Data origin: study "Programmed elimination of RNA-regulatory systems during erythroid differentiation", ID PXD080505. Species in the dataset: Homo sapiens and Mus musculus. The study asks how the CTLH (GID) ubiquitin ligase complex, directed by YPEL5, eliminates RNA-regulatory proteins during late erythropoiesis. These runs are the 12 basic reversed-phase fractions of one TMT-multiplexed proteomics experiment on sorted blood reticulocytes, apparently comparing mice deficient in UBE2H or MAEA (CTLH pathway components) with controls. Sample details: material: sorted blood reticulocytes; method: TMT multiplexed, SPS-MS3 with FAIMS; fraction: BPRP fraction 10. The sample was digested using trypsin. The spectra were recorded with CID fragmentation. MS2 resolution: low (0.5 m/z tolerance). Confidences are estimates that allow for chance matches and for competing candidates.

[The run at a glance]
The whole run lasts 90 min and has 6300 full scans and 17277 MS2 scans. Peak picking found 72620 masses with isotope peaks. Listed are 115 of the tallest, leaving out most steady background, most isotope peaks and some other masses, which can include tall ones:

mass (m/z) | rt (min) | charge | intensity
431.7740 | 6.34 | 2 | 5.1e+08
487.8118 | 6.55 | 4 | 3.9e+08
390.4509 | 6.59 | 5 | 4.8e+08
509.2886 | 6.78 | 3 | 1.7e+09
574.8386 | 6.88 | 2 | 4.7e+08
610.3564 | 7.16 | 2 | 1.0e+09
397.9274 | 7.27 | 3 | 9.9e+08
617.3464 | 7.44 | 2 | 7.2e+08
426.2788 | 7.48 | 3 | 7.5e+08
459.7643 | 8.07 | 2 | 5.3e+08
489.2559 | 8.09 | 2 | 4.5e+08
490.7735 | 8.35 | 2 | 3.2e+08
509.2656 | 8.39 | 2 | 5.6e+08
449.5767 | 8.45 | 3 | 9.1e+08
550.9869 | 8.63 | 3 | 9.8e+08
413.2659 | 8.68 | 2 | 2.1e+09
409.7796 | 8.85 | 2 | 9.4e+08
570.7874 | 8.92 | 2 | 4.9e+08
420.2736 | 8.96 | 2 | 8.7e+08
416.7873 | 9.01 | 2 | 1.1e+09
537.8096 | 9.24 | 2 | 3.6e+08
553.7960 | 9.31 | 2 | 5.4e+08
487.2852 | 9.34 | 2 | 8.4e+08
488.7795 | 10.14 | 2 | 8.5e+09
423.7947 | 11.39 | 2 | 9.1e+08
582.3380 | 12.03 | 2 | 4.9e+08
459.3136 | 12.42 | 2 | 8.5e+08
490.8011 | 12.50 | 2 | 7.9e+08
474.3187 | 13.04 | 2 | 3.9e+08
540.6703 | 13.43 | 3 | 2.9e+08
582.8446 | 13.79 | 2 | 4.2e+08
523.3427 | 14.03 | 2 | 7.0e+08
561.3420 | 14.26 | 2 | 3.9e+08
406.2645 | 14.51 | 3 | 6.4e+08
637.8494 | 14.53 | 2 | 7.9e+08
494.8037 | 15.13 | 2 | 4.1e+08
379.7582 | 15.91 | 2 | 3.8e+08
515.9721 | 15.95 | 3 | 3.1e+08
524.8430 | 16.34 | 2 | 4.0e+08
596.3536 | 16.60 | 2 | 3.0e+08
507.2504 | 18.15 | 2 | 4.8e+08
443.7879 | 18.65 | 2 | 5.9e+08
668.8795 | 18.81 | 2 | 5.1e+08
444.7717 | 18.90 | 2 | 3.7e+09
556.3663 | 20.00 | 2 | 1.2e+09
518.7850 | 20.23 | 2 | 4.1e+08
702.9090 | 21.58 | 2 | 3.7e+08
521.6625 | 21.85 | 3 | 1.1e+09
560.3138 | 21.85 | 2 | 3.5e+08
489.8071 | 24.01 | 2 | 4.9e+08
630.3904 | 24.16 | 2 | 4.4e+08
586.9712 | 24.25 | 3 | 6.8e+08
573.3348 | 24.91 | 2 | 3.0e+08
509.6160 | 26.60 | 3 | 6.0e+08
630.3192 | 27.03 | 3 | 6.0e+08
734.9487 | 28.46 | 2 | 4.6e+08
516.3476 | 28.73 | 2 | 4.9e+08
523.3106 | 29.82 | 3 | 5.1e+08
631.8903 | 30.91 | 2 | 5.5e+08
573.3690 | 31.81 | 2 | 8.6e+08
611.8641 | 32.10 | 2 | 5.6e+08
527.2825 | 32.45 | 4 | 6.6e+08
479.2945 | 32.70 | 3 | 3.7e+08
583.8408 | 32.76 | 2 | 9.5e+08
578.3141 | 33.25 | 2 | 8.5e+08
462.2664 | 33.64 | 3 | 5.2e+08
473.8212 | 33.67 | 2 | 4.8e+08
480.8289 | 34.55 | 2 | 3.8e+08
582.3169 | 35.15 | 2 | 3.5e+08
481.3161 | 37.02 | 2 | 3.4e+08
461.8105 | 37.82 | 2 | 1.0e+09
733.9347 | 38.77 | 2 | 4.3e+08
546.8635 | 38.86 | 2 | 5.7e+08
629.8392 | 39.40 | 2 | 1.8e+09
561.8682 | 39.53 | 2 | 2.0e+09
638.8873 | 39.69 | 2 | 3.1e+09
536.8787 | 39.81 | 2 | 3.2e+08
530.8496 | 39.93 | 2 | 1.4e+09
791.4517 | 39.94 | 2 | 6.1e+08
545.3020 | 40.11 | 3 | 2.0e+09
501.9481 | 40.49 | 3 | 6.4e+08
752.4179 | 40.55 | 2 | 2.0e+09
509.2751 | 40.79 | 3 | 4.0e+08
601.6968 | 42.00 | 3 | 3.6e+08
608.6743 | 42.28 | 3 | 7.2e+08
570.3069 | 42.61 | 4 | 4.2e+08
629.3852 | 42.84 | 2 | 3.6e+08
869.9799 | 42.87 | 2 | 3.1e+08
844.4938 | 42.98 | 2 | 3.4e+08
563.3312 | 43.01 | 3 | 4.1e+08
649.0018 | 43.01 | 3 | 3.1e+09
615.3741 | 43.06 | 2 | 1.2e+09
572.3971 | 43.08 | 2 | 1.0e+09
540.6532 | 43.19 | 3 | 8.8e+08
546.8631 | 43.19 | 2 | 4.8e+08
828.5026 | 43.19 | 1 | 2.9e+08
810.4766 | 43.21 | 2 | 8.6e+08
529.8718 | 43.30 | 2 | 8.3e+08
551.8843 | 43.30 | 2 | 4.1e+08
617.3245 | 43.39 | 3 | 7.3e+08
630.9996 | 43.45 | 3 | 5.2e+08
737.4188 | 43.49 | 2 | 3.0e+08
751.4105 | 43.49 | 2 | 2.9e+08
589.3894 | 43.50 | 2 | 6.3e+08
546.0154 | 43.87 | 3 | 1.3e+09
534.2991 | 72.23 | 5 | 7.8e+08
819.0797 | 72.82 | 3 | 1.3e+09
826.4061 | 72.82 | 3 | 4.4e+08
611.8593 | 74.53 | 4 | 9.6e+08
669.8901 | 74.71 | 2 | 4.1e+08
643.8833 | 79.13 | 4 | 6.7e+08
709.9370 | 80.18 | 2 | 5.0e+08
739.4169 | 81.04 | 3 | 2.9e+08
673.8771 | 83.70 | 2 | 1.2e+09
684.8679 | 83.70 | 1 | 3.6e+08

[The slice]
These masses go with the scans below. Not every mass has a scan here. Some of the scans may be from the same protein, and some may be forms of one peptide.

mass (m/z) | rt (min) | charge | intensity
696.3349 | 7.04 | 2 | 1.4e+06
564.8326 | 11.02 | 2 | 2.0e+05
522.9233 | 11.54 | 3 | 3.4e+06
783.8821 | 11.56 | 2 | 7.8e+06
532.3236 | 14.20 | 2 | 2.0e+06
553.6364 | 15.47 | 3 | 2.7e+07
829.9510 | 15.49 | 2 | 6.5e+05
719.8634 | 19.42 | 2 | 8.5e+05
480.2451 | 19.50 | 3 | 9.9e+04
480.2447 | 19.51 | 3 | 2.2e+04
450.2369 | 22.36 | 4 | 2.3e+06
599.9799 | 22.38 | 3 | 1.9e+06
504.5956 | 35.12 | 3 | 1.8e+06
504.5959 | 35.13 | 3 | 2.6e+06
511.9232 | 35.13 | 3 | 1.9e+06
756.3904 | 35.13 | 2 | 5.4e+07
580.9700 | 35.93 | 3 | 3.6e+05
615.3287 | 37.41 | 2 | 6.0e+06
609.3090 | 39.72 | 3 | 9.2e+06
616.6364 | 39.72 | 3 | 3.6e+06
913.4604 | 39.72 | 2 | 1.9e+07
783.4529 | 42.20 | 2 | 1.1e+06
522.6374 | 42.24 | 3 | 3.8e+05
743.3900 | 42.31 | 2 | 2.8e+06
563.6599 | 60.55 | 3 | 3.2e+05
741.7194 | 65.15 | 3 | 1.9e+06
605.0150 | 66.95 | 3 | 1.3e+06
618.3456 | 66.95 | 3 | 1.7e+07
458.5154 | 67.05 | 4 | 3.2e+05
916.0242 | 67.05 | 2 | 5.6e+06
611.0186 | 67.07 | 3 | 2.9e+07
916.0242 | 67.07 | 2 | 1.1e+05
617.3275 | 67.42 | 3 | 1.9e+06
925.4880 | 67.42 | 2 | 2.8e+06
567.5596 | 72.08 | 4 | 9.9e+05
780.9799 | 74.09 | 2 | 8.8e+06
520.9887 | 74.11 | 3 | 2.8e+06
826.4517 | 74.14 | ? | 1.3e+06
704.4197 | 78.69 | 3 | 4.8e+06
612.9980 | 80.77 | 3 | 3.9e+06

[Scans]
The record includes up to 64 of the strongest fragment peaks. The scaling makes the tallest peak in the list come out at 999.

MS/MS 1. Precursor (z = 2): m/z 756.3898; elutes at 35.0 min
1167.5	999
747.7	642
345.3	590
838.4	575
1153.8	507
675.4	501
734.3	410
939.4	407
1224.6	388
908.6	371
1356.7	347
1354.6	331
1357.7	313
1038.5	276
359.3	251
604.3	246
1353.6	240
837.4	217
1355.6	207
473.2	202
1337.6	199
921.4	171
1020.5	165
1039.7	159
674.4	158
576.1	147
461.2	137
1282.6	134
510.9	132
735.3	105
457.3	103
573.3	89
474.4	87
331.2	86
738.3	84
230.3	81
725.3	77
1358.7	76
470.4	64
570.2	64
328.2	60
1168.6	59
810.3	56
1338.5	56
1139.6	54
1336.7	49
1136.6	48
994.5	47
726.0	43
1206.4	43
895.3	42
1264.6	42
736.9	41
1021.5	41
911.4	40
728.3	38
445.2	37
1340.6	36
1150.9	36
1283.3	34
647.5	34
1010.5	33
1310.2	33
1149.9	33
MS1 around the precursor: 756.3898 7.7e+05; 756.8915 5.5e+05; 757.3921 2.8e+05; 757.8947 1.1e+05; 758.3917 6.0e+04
Fragment annotation:
* 1167.5 = b8
* 747.7 = parent-H2O 2+
* 345.3 = y3
* 838.4 = b5
* 1153.8 = y10
* 675.4 = b4
* 939.4 = b6
* 1224.6 = b9
* 908.6 = y8
* 1038.5 = b7
* 359.3 = b1
* 604.3 = b3
* 837.4 = y7
* 473.2 = b2
* 1337.6 = b10
* 921.4 = b6-H2O
* 1020.5 = b7-H2O
* 1039.7 = b7 isotope
* 674.4 = y6
* 457.3 = y4-NH3
* 573.3 = y5
* 331.2 = a1
* 328.2 = y3-NH3
* 1168.6 = b8 isotope
* 1338.5 = b10 isotope
* 1139.6 = a8
* 1136.6 = y10-NH3
* 1206.4 = b9-H2O
* 911.4 = a6
* 445.2 = a2
* 647.5 = a4
* 1010.5 = a7
Suggested sequence: (tmt)-ENMAYTVEGIR
Chance of being right: 0.99

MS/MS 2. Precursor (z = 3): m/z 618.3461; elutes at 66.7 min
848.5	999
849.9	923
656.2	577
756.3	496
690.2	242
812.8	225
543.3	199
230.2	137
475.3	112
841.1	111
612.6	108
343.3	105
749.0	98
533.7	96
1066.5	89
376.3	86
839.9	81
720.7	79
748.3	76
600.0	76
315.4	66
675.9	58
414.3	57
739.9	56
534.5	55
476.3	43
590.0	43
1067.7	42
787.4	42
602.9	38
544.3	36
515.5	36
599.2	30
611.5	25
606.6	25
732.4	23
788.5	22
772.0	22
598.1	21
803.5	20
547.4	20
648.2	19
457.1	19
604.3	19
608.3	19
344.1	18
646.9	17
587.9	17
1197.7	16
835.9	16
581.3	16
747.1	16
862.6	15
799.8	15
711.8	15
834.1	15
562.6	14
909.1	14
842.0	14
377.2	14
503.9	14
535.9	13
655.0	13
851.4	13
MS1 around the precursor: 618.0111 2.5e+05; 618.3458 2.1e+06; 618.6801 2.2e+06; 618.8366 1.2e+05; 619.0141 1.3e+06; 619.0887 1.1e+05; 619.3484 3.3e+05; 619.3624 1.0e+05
Fragment annotation: nothing assigned
Suggested sequence: unknown

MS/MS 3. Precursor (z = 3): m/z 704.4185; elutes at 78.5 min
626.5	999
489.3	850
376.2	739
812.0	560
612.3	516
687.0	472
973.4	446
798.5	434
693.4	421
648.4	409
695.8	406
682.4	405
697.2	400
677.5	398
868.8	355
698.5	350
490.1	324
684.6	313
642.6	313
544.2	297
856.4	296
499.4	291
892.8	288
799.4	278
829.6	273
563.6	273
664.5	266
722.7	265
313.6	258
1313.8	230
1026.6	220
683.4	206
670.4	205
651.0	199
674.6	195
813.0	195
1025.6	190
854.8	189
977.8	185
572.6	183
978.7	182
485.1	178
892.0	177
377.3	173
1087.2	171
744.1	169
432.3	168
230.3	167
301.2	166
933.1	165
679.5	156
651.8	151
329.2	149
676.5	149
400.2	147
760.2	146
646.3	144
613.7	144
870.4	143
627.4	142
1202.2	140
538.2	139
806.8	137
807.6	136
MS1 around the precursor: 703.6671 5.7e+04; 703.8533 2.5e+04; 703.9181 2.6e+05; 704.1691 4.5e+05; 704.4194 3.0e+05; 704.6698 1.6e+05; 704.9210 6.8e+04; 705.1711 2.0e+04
Fragment annotation:
* 626.5 = y3
* 489.3 = y2
* 376.2 = y1
* 812.0 = b15 2+
* 612.3 = b4
* 973.4 = b8
* 798.5 = y5
* 648.4 = b12-H2O 2+
* 697.2 = y4
* 868.8 = b16 2+
* 698.5 = parent-H2O 3+
* 544.2 = b9 2+
* 856.4 = y15 2+
* 499.4 = b3
* 799.4 = y5 isotope
* 829.6 = b6
* 1313.8 = b12
* 670.4 = y12 2+
* 1025.6 = y8
* 572.6 = b10 2+
* 892.0 = y16 2+
* 377.3 = y1 isotope
* 301.2 = a1
* 679.5 = y4-H2O
* 329.2 = b1
* 400.2 = b2
* 627.4 = y3 isotope
* 806.8 = y14 2+
Suggested sequence: (tmt)-VAVIC(cam)GSGLGGLTAHLK(tmt)
Chance of being right: 0.99

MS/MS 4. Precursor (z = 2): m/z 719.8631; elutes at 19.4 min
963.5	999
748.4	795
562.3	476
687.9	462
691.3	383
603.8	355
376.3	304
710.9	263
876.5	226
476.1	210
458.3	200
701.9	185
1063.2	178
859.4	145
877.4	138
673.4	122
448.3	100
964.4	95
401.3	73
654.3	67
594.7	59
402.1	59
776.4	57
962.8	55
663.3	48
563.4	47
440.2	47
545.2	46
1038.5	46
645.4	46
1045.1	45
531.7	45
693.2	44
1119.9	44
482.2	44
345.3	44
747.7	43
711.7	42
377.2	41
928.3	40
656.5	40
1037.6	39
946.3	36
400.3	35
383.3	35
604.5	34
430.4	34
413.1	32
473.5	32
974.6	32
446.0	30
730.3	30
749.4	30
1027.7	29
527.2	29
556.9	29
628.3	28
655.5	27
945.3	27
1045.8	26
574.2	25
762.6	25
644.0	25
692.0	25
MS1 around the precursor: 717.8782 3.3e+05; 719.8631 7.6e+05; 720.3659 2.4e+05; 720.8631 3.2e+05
Fragment annotation:
* 963.5 = y6
* 748.4 = y4 or b8
* 562.3 = y2
* 691.3 = y3 or b7
* 603.8 = y9 2+
* 376.3 = y1
* 710.9 = parent-H2O 2+
* 876.5 = y5
* 476.1 = b5
* 458.3 = b5-H2O
* 1063.2 = b10
* 859.4 = b9-H2O or y5-NH3
* 673.4 = b7-H2O or y3-H2O
* 964.4 = y6 isotope
* 563.4 = y2 isotope
Suggested sequence: MTSGVSQGEWK(tmt)
Chance of being right: 0.99

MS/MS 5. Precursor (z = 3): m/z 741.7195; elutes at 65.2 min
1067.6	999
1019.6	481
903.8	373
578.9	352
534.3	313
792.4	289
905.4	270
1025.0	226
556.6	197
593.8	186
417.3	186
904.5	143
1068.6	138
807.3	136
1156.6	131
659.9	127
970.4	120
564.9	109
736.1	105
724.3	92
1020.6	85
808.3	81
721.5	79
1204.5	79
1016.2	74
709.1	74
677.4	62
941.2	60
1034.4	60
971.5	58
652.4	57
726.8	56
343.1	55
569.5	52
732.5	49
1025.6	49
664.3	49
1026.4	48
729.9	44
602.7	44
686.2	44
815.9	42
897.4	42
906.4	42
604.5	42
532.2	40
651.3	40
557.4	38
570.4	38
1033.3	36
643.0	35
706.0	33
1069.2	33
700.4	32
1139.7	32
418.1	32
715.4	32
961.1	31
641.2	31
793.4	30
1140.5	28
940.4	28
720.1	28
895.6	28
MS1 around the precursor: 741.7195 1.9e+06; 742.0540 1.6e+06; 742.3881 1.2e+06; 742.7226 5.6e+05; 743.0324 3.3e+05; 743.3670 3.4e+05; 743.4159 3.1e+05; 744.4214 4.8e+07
Fragment annotation:
* 1067.6 = y8
* 1019.6 = b8
* 903.8 = b14 2+
* 578.9 = b9 2+
* 534.3 = y8 2+
* 792.4 = b6
* 905.4 = b7
* 1025.0 = b16 2+
* 593.8 = y9-H2O 2+
* 417.3 = y3
* 1068.6 = y8 isotope
* 807.3 = y6
* 1156.6 = b9
* 659.9 = y10 2+
* 970.4 = y7
* 1020.6 = b8 isotope
* 808.3 = y6 isotope
* 721.5 = b5
* 1204.5 = y9
* 971.5 = y7 isotope
* 343.1 = b1
* 664.3 = b4
* 602.7 = y9 2+
* 897.4 = y15 2+
* 906.4 = b7 isotope
* 532.2 = y4
* 418.1 = y3 isotope
* 793.4 = b6 isotope
Suggested sequence: (tmt)-ISAYGALNHPYFQDLER
Chance of being right: 0.99

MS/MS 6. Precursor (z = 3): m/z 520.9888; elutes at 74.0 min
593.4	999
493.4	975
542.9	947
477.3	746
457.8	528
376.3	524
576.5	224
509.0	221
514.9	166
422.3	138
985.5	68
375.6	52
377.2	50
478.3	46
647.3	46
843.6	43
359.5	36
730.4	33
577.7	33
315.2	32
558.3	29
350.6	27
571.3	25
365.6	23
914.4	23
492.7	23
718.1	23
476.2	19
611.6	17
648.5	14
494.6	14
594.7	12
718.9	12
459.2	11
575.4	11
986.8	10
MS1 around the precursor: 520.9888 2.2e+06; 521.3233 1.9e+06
Fragment annotation:
* 593.4 = b9 2+
* 493.4 = b7 2+
* 542.9 = b8 2+
* 477.3 = y2
* 457.8 = b6 2+
* 376.3 = y1
* 576.5 = y3
* 509.0 = y7 2+
* 514.9 = parent-H2O 3+
* 422.3 = b5 2+
* 985.5 = b7
* 377.2 = y1 isotope
* 478.3 = y2 isotope
* 647.3 = y4
* 843.6 = b5
* 730.4 = b4
* 558.3 = y3-H2O
* 914.4 = b6
Suggested sequence: (tmt)-SNIWLAAVTK(tmt)
Chance of being right: 0.99

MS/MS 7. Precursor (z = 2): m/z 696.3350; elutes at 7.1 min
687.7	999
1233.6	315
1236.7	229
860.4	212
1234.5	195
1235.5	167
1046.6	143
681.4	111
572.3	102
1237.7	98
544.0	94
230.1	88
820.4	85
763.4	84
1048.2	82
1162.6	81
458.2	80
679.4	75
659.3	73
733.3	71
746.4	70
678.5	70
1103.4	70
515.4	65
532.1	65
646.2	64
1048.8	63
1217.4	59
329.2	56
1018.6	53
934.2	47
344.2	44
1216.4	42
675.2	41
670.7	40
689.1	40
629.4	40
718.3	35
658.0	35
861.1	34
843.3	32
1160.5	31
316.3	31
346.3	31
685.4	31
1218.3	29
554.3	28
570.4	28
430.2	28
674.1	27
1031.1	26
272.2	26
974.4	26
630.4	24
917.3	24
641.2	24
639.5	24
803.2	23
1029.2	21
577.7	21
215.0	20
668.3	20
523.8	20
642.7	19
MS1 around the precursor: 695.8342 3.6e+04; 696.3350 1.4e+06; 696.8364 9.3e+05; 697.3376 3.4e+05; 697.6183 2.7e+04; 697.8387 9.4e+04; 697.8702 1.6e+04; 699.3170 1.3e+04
Fragment annotation:
* 687.7 = parent-H2O 2+
* 860.4 = b6
* 1046.6 = b7
* 572.3 = b3
* 820.4 = y8
* 458.2 = b2
* 659.3 = b4
* 733.3 = y7
* 746.4 = b5
* 1103.4 = b8
* 646.2 = y6
* 1217.4 = b10
* 344.2 = b1
* 718.3 = a5
* 843.3 = b6-NH3
* 1160.5 = b9
* 316.3 = a1
* 346.3 = y4
* 1218.3 = b10 isotope
* 554.3 = b3-H2O
* 430.2 = a2
* 272.2 = y3-NH3
* 917.3 = y9-NH3
* 641.2 = b4-H2O
* 215.0 = y2-NH3
Suggested sequence: (tmt)-NNNSSNWGGGR
Chance of being right: 0.99

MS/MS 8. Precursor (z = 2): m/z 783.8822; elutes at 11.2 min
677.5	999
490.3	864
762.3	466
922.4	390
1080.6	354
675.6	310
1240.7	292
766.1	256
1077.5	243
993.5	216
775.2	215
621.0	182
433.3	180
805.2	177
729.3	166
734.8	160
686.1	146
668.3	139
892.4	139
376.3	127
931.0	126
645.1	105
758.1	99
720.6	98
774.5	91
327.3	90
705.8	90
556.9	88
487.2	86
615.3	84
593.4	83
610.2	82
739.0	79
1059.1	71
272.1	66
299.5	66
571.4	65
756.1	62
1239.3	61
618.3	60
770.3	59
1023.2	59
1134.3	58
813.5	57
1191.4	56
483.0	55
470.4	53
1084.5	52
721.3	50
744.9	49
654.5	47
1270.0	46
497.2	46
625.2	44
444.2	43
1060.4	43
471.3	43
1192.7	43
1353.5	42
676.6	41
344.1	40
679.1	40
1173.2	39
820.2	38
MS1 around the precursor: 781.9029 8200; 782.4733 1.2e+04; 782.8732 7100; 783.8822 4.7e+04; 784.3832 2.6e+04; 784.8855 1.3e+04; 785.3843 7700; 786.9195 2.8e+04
Fragment annotation:
* 677.5 = y11 2+
* 490.3 = y3
* 762.3 = y6
* 922.4 = y7
* 1080.6 = y9
* 675.6 = y5
* 1240.7 = y10
* 1077.5 = b10
* 993.5 = y8
* 775.2 = parent-H2O 2+
* 621.0 = y10 2+
* 433.3 = y2
* 805.2 = b7
* 668.3 = y11-H2O 2+
* 892.4 = b8
* 376.3 = y1
* 645.1 = b6
* 327.3 = b3
* 487.2 = b4
* 618.3 = y4
* 1134.3 = b11
* 1191.4 = b12
* 497.2 = y8 2+
* 1060.4 = b10-NH3
* 1353.5 = y11
* 676.6 = y5 isotope
Suggested sequence: NVLC(cam)SAC(cam)SGQGGK(tmt)
Chance of being right: 0.99

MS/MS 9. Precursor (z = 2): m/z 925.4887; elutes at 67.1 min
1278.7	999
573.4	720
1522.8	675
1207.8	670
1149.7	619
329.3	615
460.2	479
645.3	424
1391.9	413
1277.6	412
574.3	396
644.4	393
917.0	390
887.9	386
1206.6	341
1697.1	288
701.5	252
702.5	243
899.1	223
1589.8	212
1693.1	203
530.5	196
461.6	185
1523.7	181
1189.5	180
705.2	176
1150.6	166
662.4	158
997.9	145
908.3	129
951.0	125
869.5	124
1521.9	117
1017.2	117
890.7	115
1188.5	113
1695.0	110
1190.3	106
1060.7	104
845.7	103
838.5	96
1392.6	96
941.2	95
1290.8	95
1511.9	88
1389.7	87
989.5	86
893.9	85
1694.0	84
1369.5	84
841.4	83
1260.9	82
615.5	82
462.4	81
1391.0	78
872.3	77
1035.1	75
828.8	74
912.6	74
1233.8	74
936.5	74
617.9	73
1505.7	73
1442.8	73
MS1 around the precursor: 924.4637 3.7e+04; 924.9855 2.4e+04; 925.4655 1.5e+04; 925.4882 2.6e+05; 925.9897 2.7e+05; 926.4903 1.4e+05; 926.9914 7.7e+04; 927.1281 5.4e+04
Fragment annotation:
* 573.4 = b3
* 1149.7 = y10
* 329.3 = b1
* 460.2 = b2
* 1277.6 = y12
* 644.4 = b4
* 1206.6 = y11
* 701.5 = b5
* 1189.5 = y11-NH3
* 1150.6 = y10 isotope
* 662.4 = y6
* 1521.9 = y14
* 1188.5 = b9 or y11-H2O
* 912.6 = b7
* 1442.8 = b12-NH3
Suggested sequence: (tmt)-VMLAGPNFETVAESR
Chance of being right: 0.99

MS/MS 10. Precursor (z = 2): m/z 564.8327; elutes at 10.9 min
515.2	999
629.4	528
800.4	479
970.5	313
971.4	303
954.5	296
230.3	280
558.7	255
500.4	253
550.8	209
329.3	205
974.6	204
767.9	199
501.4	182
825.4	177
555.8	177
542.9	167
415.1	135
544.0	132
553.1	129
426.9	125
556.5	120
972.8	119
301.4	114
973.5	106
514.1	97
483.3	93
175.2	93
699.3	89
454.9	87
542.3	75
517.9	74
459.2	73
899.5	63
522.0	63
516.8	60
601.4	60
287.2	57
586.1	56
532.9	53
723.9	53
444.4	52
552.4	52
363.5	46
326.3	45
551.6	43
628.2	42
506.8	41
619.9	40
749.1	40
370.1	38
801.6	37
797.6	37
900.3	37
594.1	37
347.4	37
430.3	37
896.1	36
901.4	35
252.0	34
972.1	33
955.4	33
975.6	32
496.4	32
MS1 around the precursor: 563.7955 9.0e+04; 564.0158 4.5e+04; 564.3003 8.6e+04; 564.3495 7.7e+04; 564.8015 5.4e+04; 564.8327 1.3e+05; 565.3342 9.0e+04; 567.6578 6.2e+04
Fragment annotation:
* 629.4 = b4
* 800.4 = y7
* 954.5 = b7
* 500.4 = y4
* 329.3 = b1
* 501.4 = b3
* 825.4 = b6
* 555.8 = parent-H2O 2+
* 301.4 = a1
* 483.3 = b3-H2O or y4-NH3
* 175.2 = y1
* 699.3 = y6
* 601.4 = a4
* 287.2 = y2-NH3
* 801.6 = y7 isotope
* 430.3 = b2
* 955.4 = b7 isotope
Suggested sequence: (tmt)-VTAQPVER
Chance of being right: 0.99

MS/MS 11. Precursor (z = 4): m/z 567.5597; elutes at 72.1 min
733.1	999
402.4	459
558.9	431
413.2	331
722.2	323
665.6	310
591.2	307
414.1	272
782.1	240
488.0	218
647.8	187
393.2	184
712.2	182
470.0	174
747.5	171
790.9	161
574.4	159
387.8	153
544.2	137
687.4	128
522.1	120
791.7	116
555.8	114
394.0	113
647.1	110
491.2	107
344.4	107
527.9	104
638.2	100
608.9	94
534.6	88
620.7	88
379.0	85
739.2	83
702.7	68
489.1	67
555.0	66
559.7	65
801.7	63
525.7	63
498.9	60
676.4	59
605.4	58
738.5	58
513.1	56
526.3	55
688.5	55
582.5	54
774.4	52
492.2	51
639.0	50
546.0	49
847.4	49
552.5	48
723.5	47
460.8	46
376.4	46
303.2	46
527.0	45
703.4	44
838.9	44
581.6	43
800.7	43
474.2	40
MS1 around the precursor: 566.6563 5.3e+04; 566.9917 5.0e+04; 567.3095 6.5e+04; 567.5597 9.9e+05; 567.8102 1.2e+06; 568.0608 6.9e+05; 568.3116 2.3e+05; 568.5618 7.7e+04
Fragment annotation: nothing assigned
Suggested sequence: no reliable match

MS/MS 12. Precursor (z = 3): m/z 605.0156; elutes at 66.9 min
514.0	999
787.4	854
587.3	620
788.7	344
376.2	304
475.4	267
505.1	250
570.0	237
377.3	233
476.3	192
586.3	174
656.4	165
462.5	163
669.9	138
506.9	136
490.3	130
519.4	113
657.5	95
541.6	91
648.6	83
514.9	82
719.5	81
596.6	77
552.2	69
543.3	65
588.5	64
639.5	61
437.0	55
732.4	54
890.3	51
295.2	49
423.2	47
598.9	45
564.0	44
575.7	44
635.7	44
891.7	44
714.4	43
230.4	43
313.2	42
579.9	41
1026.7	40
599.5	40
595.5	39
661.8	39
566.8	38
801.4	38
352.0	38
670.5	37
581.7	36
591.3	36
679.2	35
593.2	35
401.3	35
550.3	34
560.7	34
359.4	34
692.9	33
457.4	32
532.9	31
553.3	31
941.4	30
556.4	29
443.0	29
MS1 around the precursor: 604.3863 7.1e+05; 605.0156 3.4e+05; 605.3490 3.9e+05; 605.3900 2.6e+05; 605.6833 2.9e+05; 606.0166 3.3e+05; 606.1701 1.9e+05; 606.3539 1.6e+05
Fragment annotation:
* 514.0 = y9 2+
* 787.4 = b5
* 376.2 = y1
* 475.4 = y2
* 570.0 = b10-H2O 2+
* 586.3 = y3
* 656.4 = b4
* 462.5 = b7-H2O 2+
* 669.9 = b12 2+
* 506.9 = b8 2+
* 719.5 = b13 2+
* 543.3 = b3
* 714.4 = y5
* 801.4 = y6
* 550.3 = b9 2+
* 941.4 = b7
Suggested sequence: (tmt)-IAELMPGASGAE(-h2o)VK(tmt)
Chance of being right: 0.75
Runners-up: (tmt)-IAELMPGAS(-h2o)GAEVK(tmt) (prob. 0.15)

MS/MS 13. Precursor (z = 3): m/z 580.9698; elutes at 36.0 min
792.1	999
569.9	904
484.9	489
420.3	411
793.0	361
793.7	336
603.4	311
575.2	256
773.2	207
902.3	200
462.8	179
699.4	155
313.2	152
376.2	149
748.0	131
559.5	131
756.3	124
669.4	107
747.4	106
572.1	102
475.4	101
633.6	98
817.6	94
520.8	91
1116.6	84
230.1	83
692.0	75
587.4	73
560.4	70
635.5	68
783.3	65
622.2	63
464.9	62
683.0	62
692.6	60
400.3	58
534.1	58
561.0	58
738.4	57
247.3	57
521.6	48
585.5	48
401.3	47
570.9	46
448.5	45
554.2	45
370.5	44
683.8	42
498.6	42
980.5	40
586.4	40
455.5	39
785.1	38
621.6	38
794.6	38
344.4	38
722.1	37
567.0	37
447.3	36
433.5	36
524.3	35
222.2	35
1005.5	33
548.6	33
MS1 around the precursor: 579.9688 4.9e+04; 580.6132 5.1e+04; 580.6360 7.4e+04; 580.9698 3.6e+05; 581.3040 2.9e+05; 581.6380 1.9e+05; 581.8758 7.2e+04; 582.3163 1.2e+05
Fragment annotation:
* 569.9 = b8 2+
* 484.9 = y6 2+
* 420.3 = y5 2+
* 603.4 = y3
* 575.2 = parent-H2O 3+
* 773.2 = b5
* 902.3 = b6
* 699.4 = y10 2+
* 376.2 = y1
* 559.5 = a3
* 756.3 = b5-NH3
* 475.4 = y2
* 633.6 = b9 2+
* 587.4 = b3
Suggested sequence: (tmt)-NGWGEEVDQVK(tmt) + a sodium ion in place of a proton (+21.982 Da) (site open)
Chance of being right: 0.90

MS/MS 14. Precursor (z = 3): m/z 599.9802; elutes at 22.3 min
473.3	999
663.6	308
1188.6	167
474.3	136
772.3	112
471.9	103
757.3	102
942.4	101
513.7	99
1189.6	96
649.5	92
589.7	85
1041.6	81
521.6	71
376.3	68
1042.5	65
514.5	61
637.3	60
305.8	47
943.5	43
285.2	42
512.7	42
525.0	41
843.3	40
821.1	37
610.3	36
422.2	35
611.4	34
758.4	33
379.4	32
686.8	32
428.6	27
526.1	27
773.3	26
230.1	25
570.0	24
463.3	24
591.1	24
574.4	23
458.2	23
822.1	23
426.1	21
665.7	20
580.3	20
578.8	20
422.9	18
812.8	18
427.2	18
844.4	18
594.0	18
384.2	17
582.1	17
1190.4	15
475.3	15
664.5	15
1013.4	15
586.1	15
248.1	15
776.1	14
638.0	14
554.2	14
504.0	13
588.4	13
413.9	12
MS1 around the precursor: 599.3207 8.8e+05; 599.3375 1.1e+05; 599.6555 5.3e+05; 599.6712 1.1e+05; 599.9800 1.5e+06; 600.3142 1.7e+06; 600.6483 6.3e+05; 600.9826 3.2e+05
Fragment annotation:
* 473.3 = y2
* 663.6 = b11 2+
* 1188.6 = b10
* 474.3 = y2 isotope
* 772.3 = b6
* 471.9 = b8 2+
* 757.3 = y4 or y11 2+
* 942.4 = b8
* 513.7 = y7 2+
* 1189.6 = b10 isotope
* 1041.6 = b9
* 376.3 = y1
* 1042.5 = b9 isotope
* 305.8 = y3 2+
* 943.5 = b8 isotope
* 843.3 = b7
* 610.3 = y3
* 422.2 = b7 2+
* 379.4 = y4 2+
* 773.3 = b6 isotope
* 844.4 = b7 isotope
Suggested sequence: RENPC(cam)DAVVFHPK(tmt)
Chance of being right: 0.99

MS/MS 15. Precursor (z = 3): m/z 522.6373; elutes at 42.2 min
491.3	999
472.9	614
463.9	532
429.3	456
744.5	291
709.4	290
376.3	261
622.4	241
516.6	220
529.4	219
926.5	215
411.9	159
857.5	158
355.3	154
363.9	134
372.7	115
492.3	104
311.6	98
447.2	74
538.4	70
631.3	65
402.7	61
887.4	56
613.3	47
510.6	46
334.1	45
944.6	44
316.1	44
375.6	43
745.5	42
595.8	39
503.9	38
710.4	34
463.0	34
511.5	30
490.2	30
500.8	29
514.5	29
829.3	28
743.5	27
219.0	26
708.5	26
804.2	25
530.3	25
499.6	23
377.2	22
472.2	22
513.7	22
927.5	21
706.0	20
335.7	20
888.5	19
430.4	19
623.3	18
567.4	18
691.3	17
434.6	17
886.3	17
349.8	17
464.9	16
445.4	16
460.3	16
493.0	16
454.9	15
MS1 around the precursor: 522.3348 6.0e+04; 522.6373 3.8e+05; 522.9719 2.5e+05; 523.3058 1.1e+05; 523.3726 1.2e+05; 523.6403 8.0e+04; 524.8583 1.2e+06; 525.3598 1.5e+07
Fragment annotation:
* 491.3 = y2
* 472.9 = b7 2+
* 463.9 = b7-H2O 2+
* 429.3 = b6 2+
* 744.5 = b5
* 709.4 = y4
* 376.3 = y1
* 622.4 = y3
* 516.6 = parent-H2O 3+
* 529.4 = b8-H2O 2+
* 926.5 = b7-H2O
* 411.9 = y5 2+
* 857.5 = b6
* 355.3 = y4 2+
* 363.9 = b5-H2O 2+
* 372.7 = b5 2+
* 492.3 = y2 isotope
* 311.6 = y3 2+
* 538.4 = b8 2+
* 631.3 = b4
* 613.3 = b4-H2O
* 944.6 = b7
* 745.5 = b5 isotope
* 710.4 = y4 isotope
* 377.2 = y1 isotope
* 623.3 = y3 isotope
Suggested sequence: (tmt)-QTATILSMDK(tmt)
Chance of being right: 0.99

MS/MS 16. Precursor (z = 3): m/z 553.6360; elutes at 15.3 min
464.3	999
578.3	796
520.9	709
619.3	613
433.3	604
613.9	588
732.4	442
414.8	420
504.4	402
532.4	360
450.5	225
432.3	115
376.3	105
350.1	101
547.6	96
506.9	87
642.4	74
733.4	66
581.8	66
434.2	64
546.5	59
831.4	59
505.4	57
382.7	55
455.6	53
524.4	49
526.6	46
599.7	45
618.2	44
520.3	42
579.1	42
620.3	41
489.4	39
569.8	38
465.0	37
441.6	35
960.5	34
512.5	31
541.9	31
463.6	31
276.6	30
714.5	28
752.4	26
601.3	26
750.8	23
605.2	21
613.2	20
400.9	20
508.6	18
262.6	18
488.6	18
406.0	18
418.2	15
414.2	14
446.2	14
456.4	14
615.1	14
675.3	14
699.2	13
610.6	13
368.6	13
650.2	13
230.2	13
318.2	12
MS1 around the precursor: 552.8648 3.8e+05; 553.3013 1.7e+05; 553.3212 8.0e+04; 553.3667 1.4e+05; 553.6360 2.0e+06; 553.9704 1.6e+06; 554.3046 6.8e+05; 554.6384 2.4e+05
Fragment annotation:
* 464.3 = b6 2+
* 578.3 = b8 2+
* 520.9 = b7 2+
* 619.3 = y4
* 433.3 = y2
* 613.9 = b9 2+
* 732.4 = y5
* 414.8 = b5 2+
* 504.4 = y3
* 376.3 = y1
* 350.1 = b4 2+
* 547.6 = parent-H2O 3+
* 642.4 = b10 2+
* 733.4 = y5 isotope
* 434.2 = y2 isotope
* 831.4 = y6
* 505.4 = y3 isotope
* 524.4 = a3
* 620.3 = y4 isotope
* 960.5 = y7
* 601.3 = y4-H2O
Suggested sequence: (tmt)-ANHM(ox)EVLDAGK(tmt)
Chance of being right: 0.99

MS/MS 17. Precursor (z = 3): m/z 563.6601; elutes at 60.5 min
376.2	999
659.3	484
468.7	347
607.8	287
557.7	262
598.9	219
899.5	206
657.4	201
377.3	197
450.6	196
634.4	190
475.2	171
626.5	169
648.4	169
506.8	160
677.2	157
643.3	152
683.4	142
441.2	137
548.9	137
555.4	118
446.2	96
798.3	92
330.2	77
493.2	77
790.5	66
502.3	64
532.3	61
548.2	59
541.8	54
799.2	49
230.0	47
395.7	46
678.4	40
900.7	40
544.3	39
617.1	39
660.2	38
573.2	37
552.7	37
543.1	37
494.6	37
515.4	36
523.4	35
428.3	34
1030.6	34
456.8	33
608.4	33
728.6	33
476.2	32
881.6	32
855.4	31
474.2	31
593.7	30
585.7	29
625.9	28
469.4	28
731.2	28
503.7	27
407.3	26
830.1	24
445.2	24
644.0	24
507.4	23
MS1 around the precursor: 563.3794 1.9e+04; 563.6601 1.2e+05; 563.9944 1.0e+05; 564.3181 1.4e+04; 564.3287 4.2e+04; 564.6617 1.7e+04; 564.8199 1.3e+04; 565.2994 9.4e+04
Fragment annotation:
* 376.2 = y1
* 659.3 = y4
* 607.8 = b10 2+
* 557.7 = parent-H2O 3+
* 598.9 = b10-H2O 2+
* 899.5 = b7
* 657.4 = b11 2+
* 377.3 = y1 isotope
* 450.6 = b7 2+
* 475.2 = y2
* 626.5 = b4
* 648.4 = b11-H2O 2+
* 506.8 = b8-H2O 2+
* 683.4 = b5
* 441.2 = b7-H2O 2+
* 555.4 = b3
* 446.2 = y6 2+
* 330.2 = y4 2+
* 790.5 = y5
* 532.3 = y8 2+
* 395.7 = y5 2+
* 544.3 = y3
* 660.2 = y4 isotope
* 573.2 = b9 2+
* 428.3 = a2
* 1030.6 = b8
* 476.2 = y2 isotope
* 503.7 = y7 2+
Suggested sequence: (tmt)-ILVAGDTMDS(-h2o)VK(tmt)
Chance of being right: 0.80
Runners-up: (tmt)-ILVAGDTMD(-h2o)SVK(tmt) (prob. 0.10)

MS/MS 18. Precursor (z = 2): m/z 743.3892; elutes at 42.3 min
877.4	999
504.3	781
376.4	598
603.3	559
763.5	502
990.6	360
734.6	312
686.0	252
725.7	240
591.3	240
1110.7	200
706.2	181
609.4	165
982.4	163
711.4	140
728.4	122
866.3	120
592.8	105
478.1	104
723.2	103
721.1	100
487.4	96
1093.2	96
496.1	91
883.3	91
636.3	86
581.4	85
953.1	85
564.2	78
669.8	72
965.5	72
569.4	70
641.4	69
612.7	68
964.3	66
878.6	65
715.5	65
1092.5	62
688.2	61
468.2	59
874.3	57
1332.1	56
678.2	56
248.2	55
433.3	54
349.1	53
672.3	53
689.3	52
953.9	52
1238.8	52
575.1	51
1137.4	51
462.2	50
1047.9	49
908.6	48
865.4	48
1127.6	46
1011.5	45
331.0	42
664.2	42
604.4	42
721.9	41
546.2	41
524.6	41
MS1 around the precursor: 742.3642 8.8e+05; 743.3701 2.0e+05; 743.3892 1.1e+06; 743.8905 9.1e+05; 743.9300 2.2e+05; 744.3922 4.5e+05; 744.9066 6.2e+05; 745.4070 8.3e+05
Fragment annotation:
* 877.4 = y5
* 504.3 = y2
* 376.4 = y1
* 603.3 = y3
* 763.5 = y4
* 990.6 = y6
* 734.6 = parent-H2O 2+
* 591.3 = b6-H2O
* 1110.7 = b10
* 706.2 = b7-NH3
* 609.4 = b6
* 982.4 = b9
* 866.3 = b8-NH3
* 478.1 = b5-H2O
* 723.2 = b7
* 487.4 = y2-NH3
* 496.1 = b5
* 883.3 = b8
* 581.4 = a6
* 669.8 = y10 2+
* 965.5 = b9-NH3
* 569.4 = y7 2+
* 641.4 = y9 2+
* 964.3 = b9-H2O
* 878.6 = y5 isotope
* 1092.5 = b10-H2O
* 468.2 = a5
* 349.1 = b4
* 865.4 = b8-H2O
* 331.0 = b4-H2O
* 604.4 = y3 isotope
Suggested sequence: FGGSFLNC(cam)VQK(tmt)
Chance of being right: 0.99

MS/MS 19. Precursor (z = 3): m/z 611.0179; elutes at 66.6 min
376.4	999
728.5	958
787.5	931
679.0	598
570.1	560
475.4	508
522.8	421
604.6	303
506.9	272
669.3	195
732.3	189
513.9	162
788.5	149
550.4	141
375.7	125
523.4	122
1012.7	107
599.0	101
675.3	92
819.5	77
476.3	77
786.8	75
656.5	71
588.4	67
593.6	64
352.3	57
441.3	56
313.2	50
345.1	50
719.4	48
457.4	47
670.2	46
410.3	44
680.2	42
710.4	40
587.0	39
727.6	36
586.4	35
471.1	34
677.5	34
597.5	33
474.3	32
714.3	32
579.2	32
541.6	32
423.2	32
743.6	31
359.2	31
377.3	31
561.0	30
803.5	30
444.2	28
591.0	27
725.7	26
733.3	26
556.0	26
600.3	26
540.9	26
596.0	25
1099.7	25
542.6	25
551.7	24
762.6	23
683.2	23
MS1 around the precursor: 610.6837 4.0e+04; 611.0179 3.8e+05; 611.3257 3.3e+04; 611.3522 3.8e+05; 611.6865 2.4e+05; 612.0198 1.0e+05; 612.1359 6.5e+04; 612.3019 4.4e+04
Fragment annotation:
* 376.4 = y1
* 728.5 = b13 2+
* 787.5 = b5
* 679.0 = b12 2+
* 570.1 = b10-H2O 2+
* 475.4 = y2
* 522.8 = y9 2+
* 604.6 = y3
* 506.9 = b8 2+
* 732.3 = y5
* 513.9 = y9-H2O 2+
* 788.5 = b5 isotope
* 550.4 = b9 2+
* 1012.7 = b8
* 675.3 = y4
* 819.5 = y6
* 476.3 = y2 isotope
* 656.5 = b4
* 588.4 = y10 2+
* 586.4 = y3-H2O
* 474.3 = y8 2+
* 377.3 = y1 isotope
* 733.3 = y5 isotope
* 1099.7 = b9
Suggested sequence: (tmt)-IAELMPGASGAEVK(tmt)
Chance of being right: 0.99

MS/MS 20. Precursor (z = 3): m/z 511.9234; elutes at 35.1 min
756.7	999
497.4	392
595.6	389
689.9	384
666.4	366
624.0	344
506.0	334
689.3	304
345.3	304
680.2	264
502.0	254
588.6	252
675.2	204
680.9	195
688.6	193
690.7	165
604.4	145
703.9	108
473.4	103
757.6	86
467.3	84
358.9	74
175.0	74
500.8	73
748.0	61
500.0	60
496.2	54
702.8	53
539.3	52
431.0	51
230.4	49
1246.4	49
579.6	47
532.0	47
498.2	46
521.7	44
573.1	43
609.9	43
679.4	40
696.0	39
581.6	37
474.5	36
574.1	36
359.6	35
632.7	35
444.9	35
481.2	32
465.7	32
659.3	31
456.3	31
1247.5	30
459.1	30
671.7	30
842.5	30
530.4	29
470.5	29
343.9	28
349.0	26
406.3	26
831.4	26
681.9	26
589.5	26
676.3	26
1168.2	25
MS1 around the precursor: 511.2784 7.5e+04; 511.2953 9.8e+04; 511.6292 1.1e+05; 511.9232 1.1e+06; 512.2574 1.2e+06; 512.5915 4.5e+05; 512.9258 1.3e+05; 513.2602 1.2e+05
Relative to scan 1, the neutral mass is about 21.98 Da heavier. Shared peaks include that scan's b2, b3, b4 and y3.
Fragment annotation:
* 595.6 = b8 2+ or y5
* 624.0 = b9 2+
* 506.0 = parent-H2O 3+
* 345.3 = y3
* 680.2 = b10 2+
* 588.6 = y10 2+
* 675.2 = b4
* 604.4 = b3
* 473.4 = b2
* 496.2 = y4
* 474.5 = b2 isotope
* 465.7 = y8 2+
* 456.3 = b2-NH3
* 470.5 = b6 2+
* 349.0 = y6 2+
* 676.3 = b4 isotope
Suggested sequence: (tmt)-ENMAYTVEGIR and a sodium ion in place of a proton (+21.982 Da), position not fixed by the fragments
Chance of being right: 0.90

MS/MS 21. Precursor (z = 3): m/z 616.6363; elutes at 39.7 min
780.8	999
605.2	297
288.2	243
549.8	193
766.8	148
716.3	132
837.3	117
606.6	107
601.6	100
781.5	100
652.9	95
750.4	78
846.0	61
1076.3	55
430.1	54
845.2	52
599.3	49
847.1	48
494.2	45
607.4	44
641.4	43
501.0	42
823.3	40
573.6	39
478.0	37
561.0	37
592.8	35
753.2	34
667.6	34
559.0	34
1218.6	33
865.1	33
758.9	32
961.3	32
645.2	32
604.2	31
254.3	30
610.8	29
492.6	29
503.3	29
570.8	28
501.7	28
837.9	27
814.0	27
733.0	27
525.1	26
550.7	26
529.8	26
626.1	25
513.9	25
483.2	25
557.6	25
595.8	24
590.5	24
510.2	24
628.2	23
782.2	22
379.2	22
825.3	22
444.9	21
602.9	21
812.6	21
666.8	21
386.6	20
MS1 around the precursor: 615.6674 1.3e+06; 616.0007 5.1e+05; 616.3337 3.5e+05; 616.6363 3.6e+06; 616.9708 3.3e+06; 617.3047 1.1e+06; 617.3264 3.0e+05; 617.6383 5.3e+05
Fragment annotation:
* 780.8 = b13 2+
* 288.2 = y2
* 549.8 = b9 2+
* 716.3 = b12 2+
* 837.3 = b14 2+
* 601.6 = b4
* 652.9 = y12 2+
* 750.4 = y6
* 595.8 = y10 2+
Suggested sequence: (tmt)-LNSGGSSEDSFVEIR plus a sodium ion in place of a proton (+21.982 Da), site not determined
Chance of being right: 0.40

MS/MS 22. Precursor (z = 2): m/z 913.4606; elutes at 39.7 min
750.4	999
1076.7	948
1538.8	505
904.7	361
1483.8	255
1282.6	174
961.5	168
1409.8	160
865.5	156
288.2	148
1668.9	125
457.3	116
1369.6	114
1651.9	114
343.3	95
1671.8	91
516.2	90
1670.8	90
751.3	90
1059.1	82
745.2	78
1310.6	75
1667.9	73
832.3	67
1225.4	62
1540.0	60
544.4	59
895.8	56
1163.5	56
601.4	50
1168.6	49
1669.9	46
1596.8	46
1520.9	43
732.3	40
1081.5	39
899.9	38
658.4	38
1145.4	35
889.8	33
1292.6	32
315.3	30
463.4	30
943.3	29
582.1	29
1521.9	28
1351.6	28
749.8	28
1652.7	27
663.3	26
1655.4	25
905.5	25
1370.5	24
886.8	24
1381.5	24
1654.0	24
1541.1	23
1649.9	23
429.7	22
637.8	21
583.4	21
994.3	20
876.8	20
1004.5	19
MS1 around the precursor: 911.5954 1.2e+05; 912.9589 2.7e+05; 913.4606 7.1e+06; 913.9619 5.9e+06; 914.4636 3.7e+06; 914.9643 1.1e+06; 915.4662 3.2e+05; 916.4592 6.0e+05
Fragment annotation:
* 750.4 = y6
* 1076.7 = b9
* 1538.8 = b13
* 904.7 = parent-H2O 2+
* 1483.8 = y14
* 1282.6 = y12
* 961.5 = b8
* 1409.8 = b12
* 865.5 = y7
* 288.2 = y2
* 457.3 = b2
* 1369.6 = y13
* 1651.9 = b14
* 343.3 = b1
* 516.2 = y4 or a3
* 751.3 = y6 isotope
* 1310.6 = b11
* 832.3 = b7
* 1540.0 = b13 isotope
* 544.4 = b3
* 1163.5 = b10
* 601.4 = b4
* 1168.6 = y10
* 732.3 = y6-H2O
* 1081.5 = y9
* 658.4 = b5
* 1145.4 = b10-H2O
* 1292.6 = b11-H2O
* 315.3 = a1
* 1351.6 = y13-H2O
* 663.3 = y5
* 1370.5 = y13 isotope
* 583.4 = b4-H2O
Suggested sequence: (tmt)-LNSGGSSEDSFVEIR
Chance of being right: 0.99

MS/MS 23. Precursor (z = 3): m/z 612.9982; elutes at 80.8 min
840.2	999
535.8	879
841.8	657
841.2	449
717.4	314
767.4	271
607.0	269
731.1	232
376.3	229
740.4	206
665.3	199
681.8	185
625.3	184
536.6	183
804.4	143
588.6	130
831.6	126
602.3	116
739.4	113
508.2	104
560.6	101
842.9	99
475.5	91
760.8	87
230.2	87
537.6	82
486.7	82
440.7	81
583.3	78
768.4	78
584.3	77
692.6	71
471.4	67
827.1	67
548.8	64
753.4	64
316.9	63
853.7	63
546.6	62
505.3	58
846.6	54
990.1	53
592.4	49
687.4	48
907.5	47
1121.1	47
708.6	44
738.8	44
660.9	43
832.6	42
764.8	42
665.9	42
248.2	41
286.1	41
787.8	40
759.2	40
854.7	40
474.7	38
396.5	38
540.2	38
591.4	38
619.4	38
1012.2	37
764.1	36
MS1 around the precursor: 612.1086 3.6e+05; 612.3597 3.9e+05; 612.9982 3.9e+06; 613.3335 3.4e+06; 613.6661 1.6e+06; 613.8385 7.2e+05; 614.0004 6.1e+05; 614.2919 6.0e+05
Fragment annotation:
* 535.8 = y7 2+
* 717.4 = y10 2+
* 767.4 = b5
* 376.3 = y1 or a2
* 681.8 = b10 2+ or y9 2+
* 625.3 = b9 2+
* 588.6 = y3
* 739.4 = y4
* 760.8 = y11 2+
* 768.4 = b5 isotope
Suggested sequence: (tmt)-SSAYESLMEIVK(tmt), carrying a sodium ion in place of a proton (+21.982 Da) at an undetermined site
Chance of being right: 0.90

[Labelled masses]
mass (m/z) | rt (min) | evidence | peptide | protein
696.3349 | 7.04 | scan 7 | (tmt)-NNNSSNWGGGR | Tnrc6b
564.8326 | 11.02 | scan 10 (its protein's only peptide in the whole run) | (tmt)-VTAQPVER | Pkhd1l1 (rests on one peptide)
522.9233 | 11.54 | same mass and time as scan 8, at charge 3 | NVLC(cam)SAC(cam)SGQGGK(tmt) | Dnaja2
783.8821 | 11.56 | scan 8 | NVLC(cam)SAC(cam)SGQGGK(tmt) | Dnaja2
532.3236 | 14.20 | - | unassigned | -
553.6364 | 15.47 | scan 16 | (tmt)-ANHM(ox)EVLDAGK(tmt) | Pnp
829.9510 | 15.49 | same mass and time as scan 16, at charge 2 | (tmt)-ANHM(ox)EVLDAGK(tmt) | Pnp
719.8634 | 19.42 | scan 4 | MTSGVSQGEWK(tmt) | Tnrc6b
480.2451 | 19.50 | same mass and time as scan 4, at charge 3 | MTSGVSQGEWK(tmt) | Tnrc6b
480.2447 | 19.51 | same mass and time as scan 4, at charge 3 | MTSGVSQGEWK(tmt) | Tnrc6b
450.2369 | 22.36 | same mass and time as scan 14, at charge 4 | RENPC(cam)DAVVFHPK(tmt) | Hmbs
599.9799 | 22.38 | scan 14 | RENPC(cam)DAVVFHPK(tmt) | Hmbs
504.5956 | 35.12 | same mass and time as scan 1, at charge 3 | (tmt)-ENMAYTVEGIR | Uqcrc2
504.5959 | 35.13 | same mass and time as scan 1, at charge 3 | (tmt)-ENMAYTVEGIR | Uqcrc2
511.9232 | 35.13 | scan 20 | (tmt)-ENMAYTVEGIR with a sodium ion in place of a proton (+21.982 Da); the site is not settled | Uqcrc2
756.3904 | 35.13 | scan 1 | (tmt)-ENMAYTVEGIR | Uqcrc2
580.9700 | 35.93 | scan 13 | (tmt)-NGWGEEVDQVK(tmt), carrying a sodium ion in place of a proton (+21.982 Da) at an undetermined site | Tnrc6b
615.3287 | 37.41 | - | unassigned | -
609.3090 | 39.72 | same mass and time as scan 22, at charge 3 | (tmt)-LNSGGSSEDSFVEIR | Optn
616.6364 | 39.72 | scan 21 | (tmt)-LNSGGSSEDSFVEIR, carrying a sodium ion in place of a proton (+21.982 Da) at an undetermined site (only a guess) | Optn, if the peptide is right
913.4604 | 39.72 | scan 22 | (tmt)-LNSGGSSEDSFVEIR | Optn
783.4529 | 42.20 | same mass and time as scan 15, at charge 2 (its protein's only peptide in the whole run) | (tmt)-QTATILSMDK(tmt) | Gtpbp1 (rests on one peptide)
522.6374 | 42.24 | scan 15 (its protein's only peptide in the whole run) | (tmt)-QTATILSMDK(tmt) | Gtpbp1 (rests on one peptide)
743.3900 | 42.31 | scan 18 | FGGSFLNC(cam)VQK(tmt) | QNG1
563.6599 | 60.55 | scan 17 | (tmt)-ILVAGDTMDS(-h2o)VK(tmt) (site uncertain) | Ap2a2
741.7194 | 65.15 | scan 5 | (tmt)-ISAYGALNHPYFQDLER | Cdk6
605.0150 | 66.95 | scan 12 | (tmt)-IAELMPGASGAE(-h2o)VK(tmt) (site uncertain) | Psmc5
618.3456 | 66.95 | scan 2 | unassigned | -
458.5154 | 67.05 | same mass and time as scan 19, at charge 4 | (tmt)-IAELMPGASGAEVK(tmt) | Psmc5
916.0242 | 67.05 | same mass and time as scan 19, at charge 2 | (tmt)-IAELMPGASGAEVK(tmt) | Psmc5
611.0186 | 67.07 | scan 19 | (tmt)-IAELMPGASGAEVK(tmt) | Psmc5
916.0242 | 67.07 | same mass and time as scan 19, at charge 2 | (tmt)-IAELMPGASGAEVK(tmt) | Psmc5
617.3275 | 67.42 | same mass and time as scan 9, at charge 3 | (tmt)-VMLAGPNFETVAESR | Pnp
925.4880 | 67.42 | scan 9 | (tmt)-VMLAGPNFETVAESR | Pnp
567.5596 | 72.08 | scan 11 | unassigned | -
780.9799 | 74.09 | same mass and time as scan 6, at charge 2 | (tmt)-SNIWLAAVTK(tmt) | Ap2m1
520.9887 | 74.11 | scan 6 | (tmt)-SNIWLAAVTK(tmt) | Ap2m1
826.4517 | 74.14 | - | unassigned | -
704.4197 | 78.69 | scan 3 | (tmt)-VAVIC(cam)GSGLGGLTAHLK(tmt) | Pnp
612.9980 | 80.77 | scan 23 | (tmt)-SSAYESLMEIVK(tmt) + a sodium ion in place of a proton (+21.982 Da) (site open) | Kpnb1

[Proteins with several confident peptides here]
- Scans 3, 9 and 16: 3 peptides of Purine nucleoside phosphorylase (Pnp, P23492). These scans cover residues 27-43, 193-207 and 255-265 of its 289 residues.
- Scans 4, 7 and 13: 3 peptides of Trinucleotide repeat-containing gene 6B protein (Tnrc6b, Q8BKI2). These scans cover residues 539-549, 740-750 and 784-794 of its 1810 residues.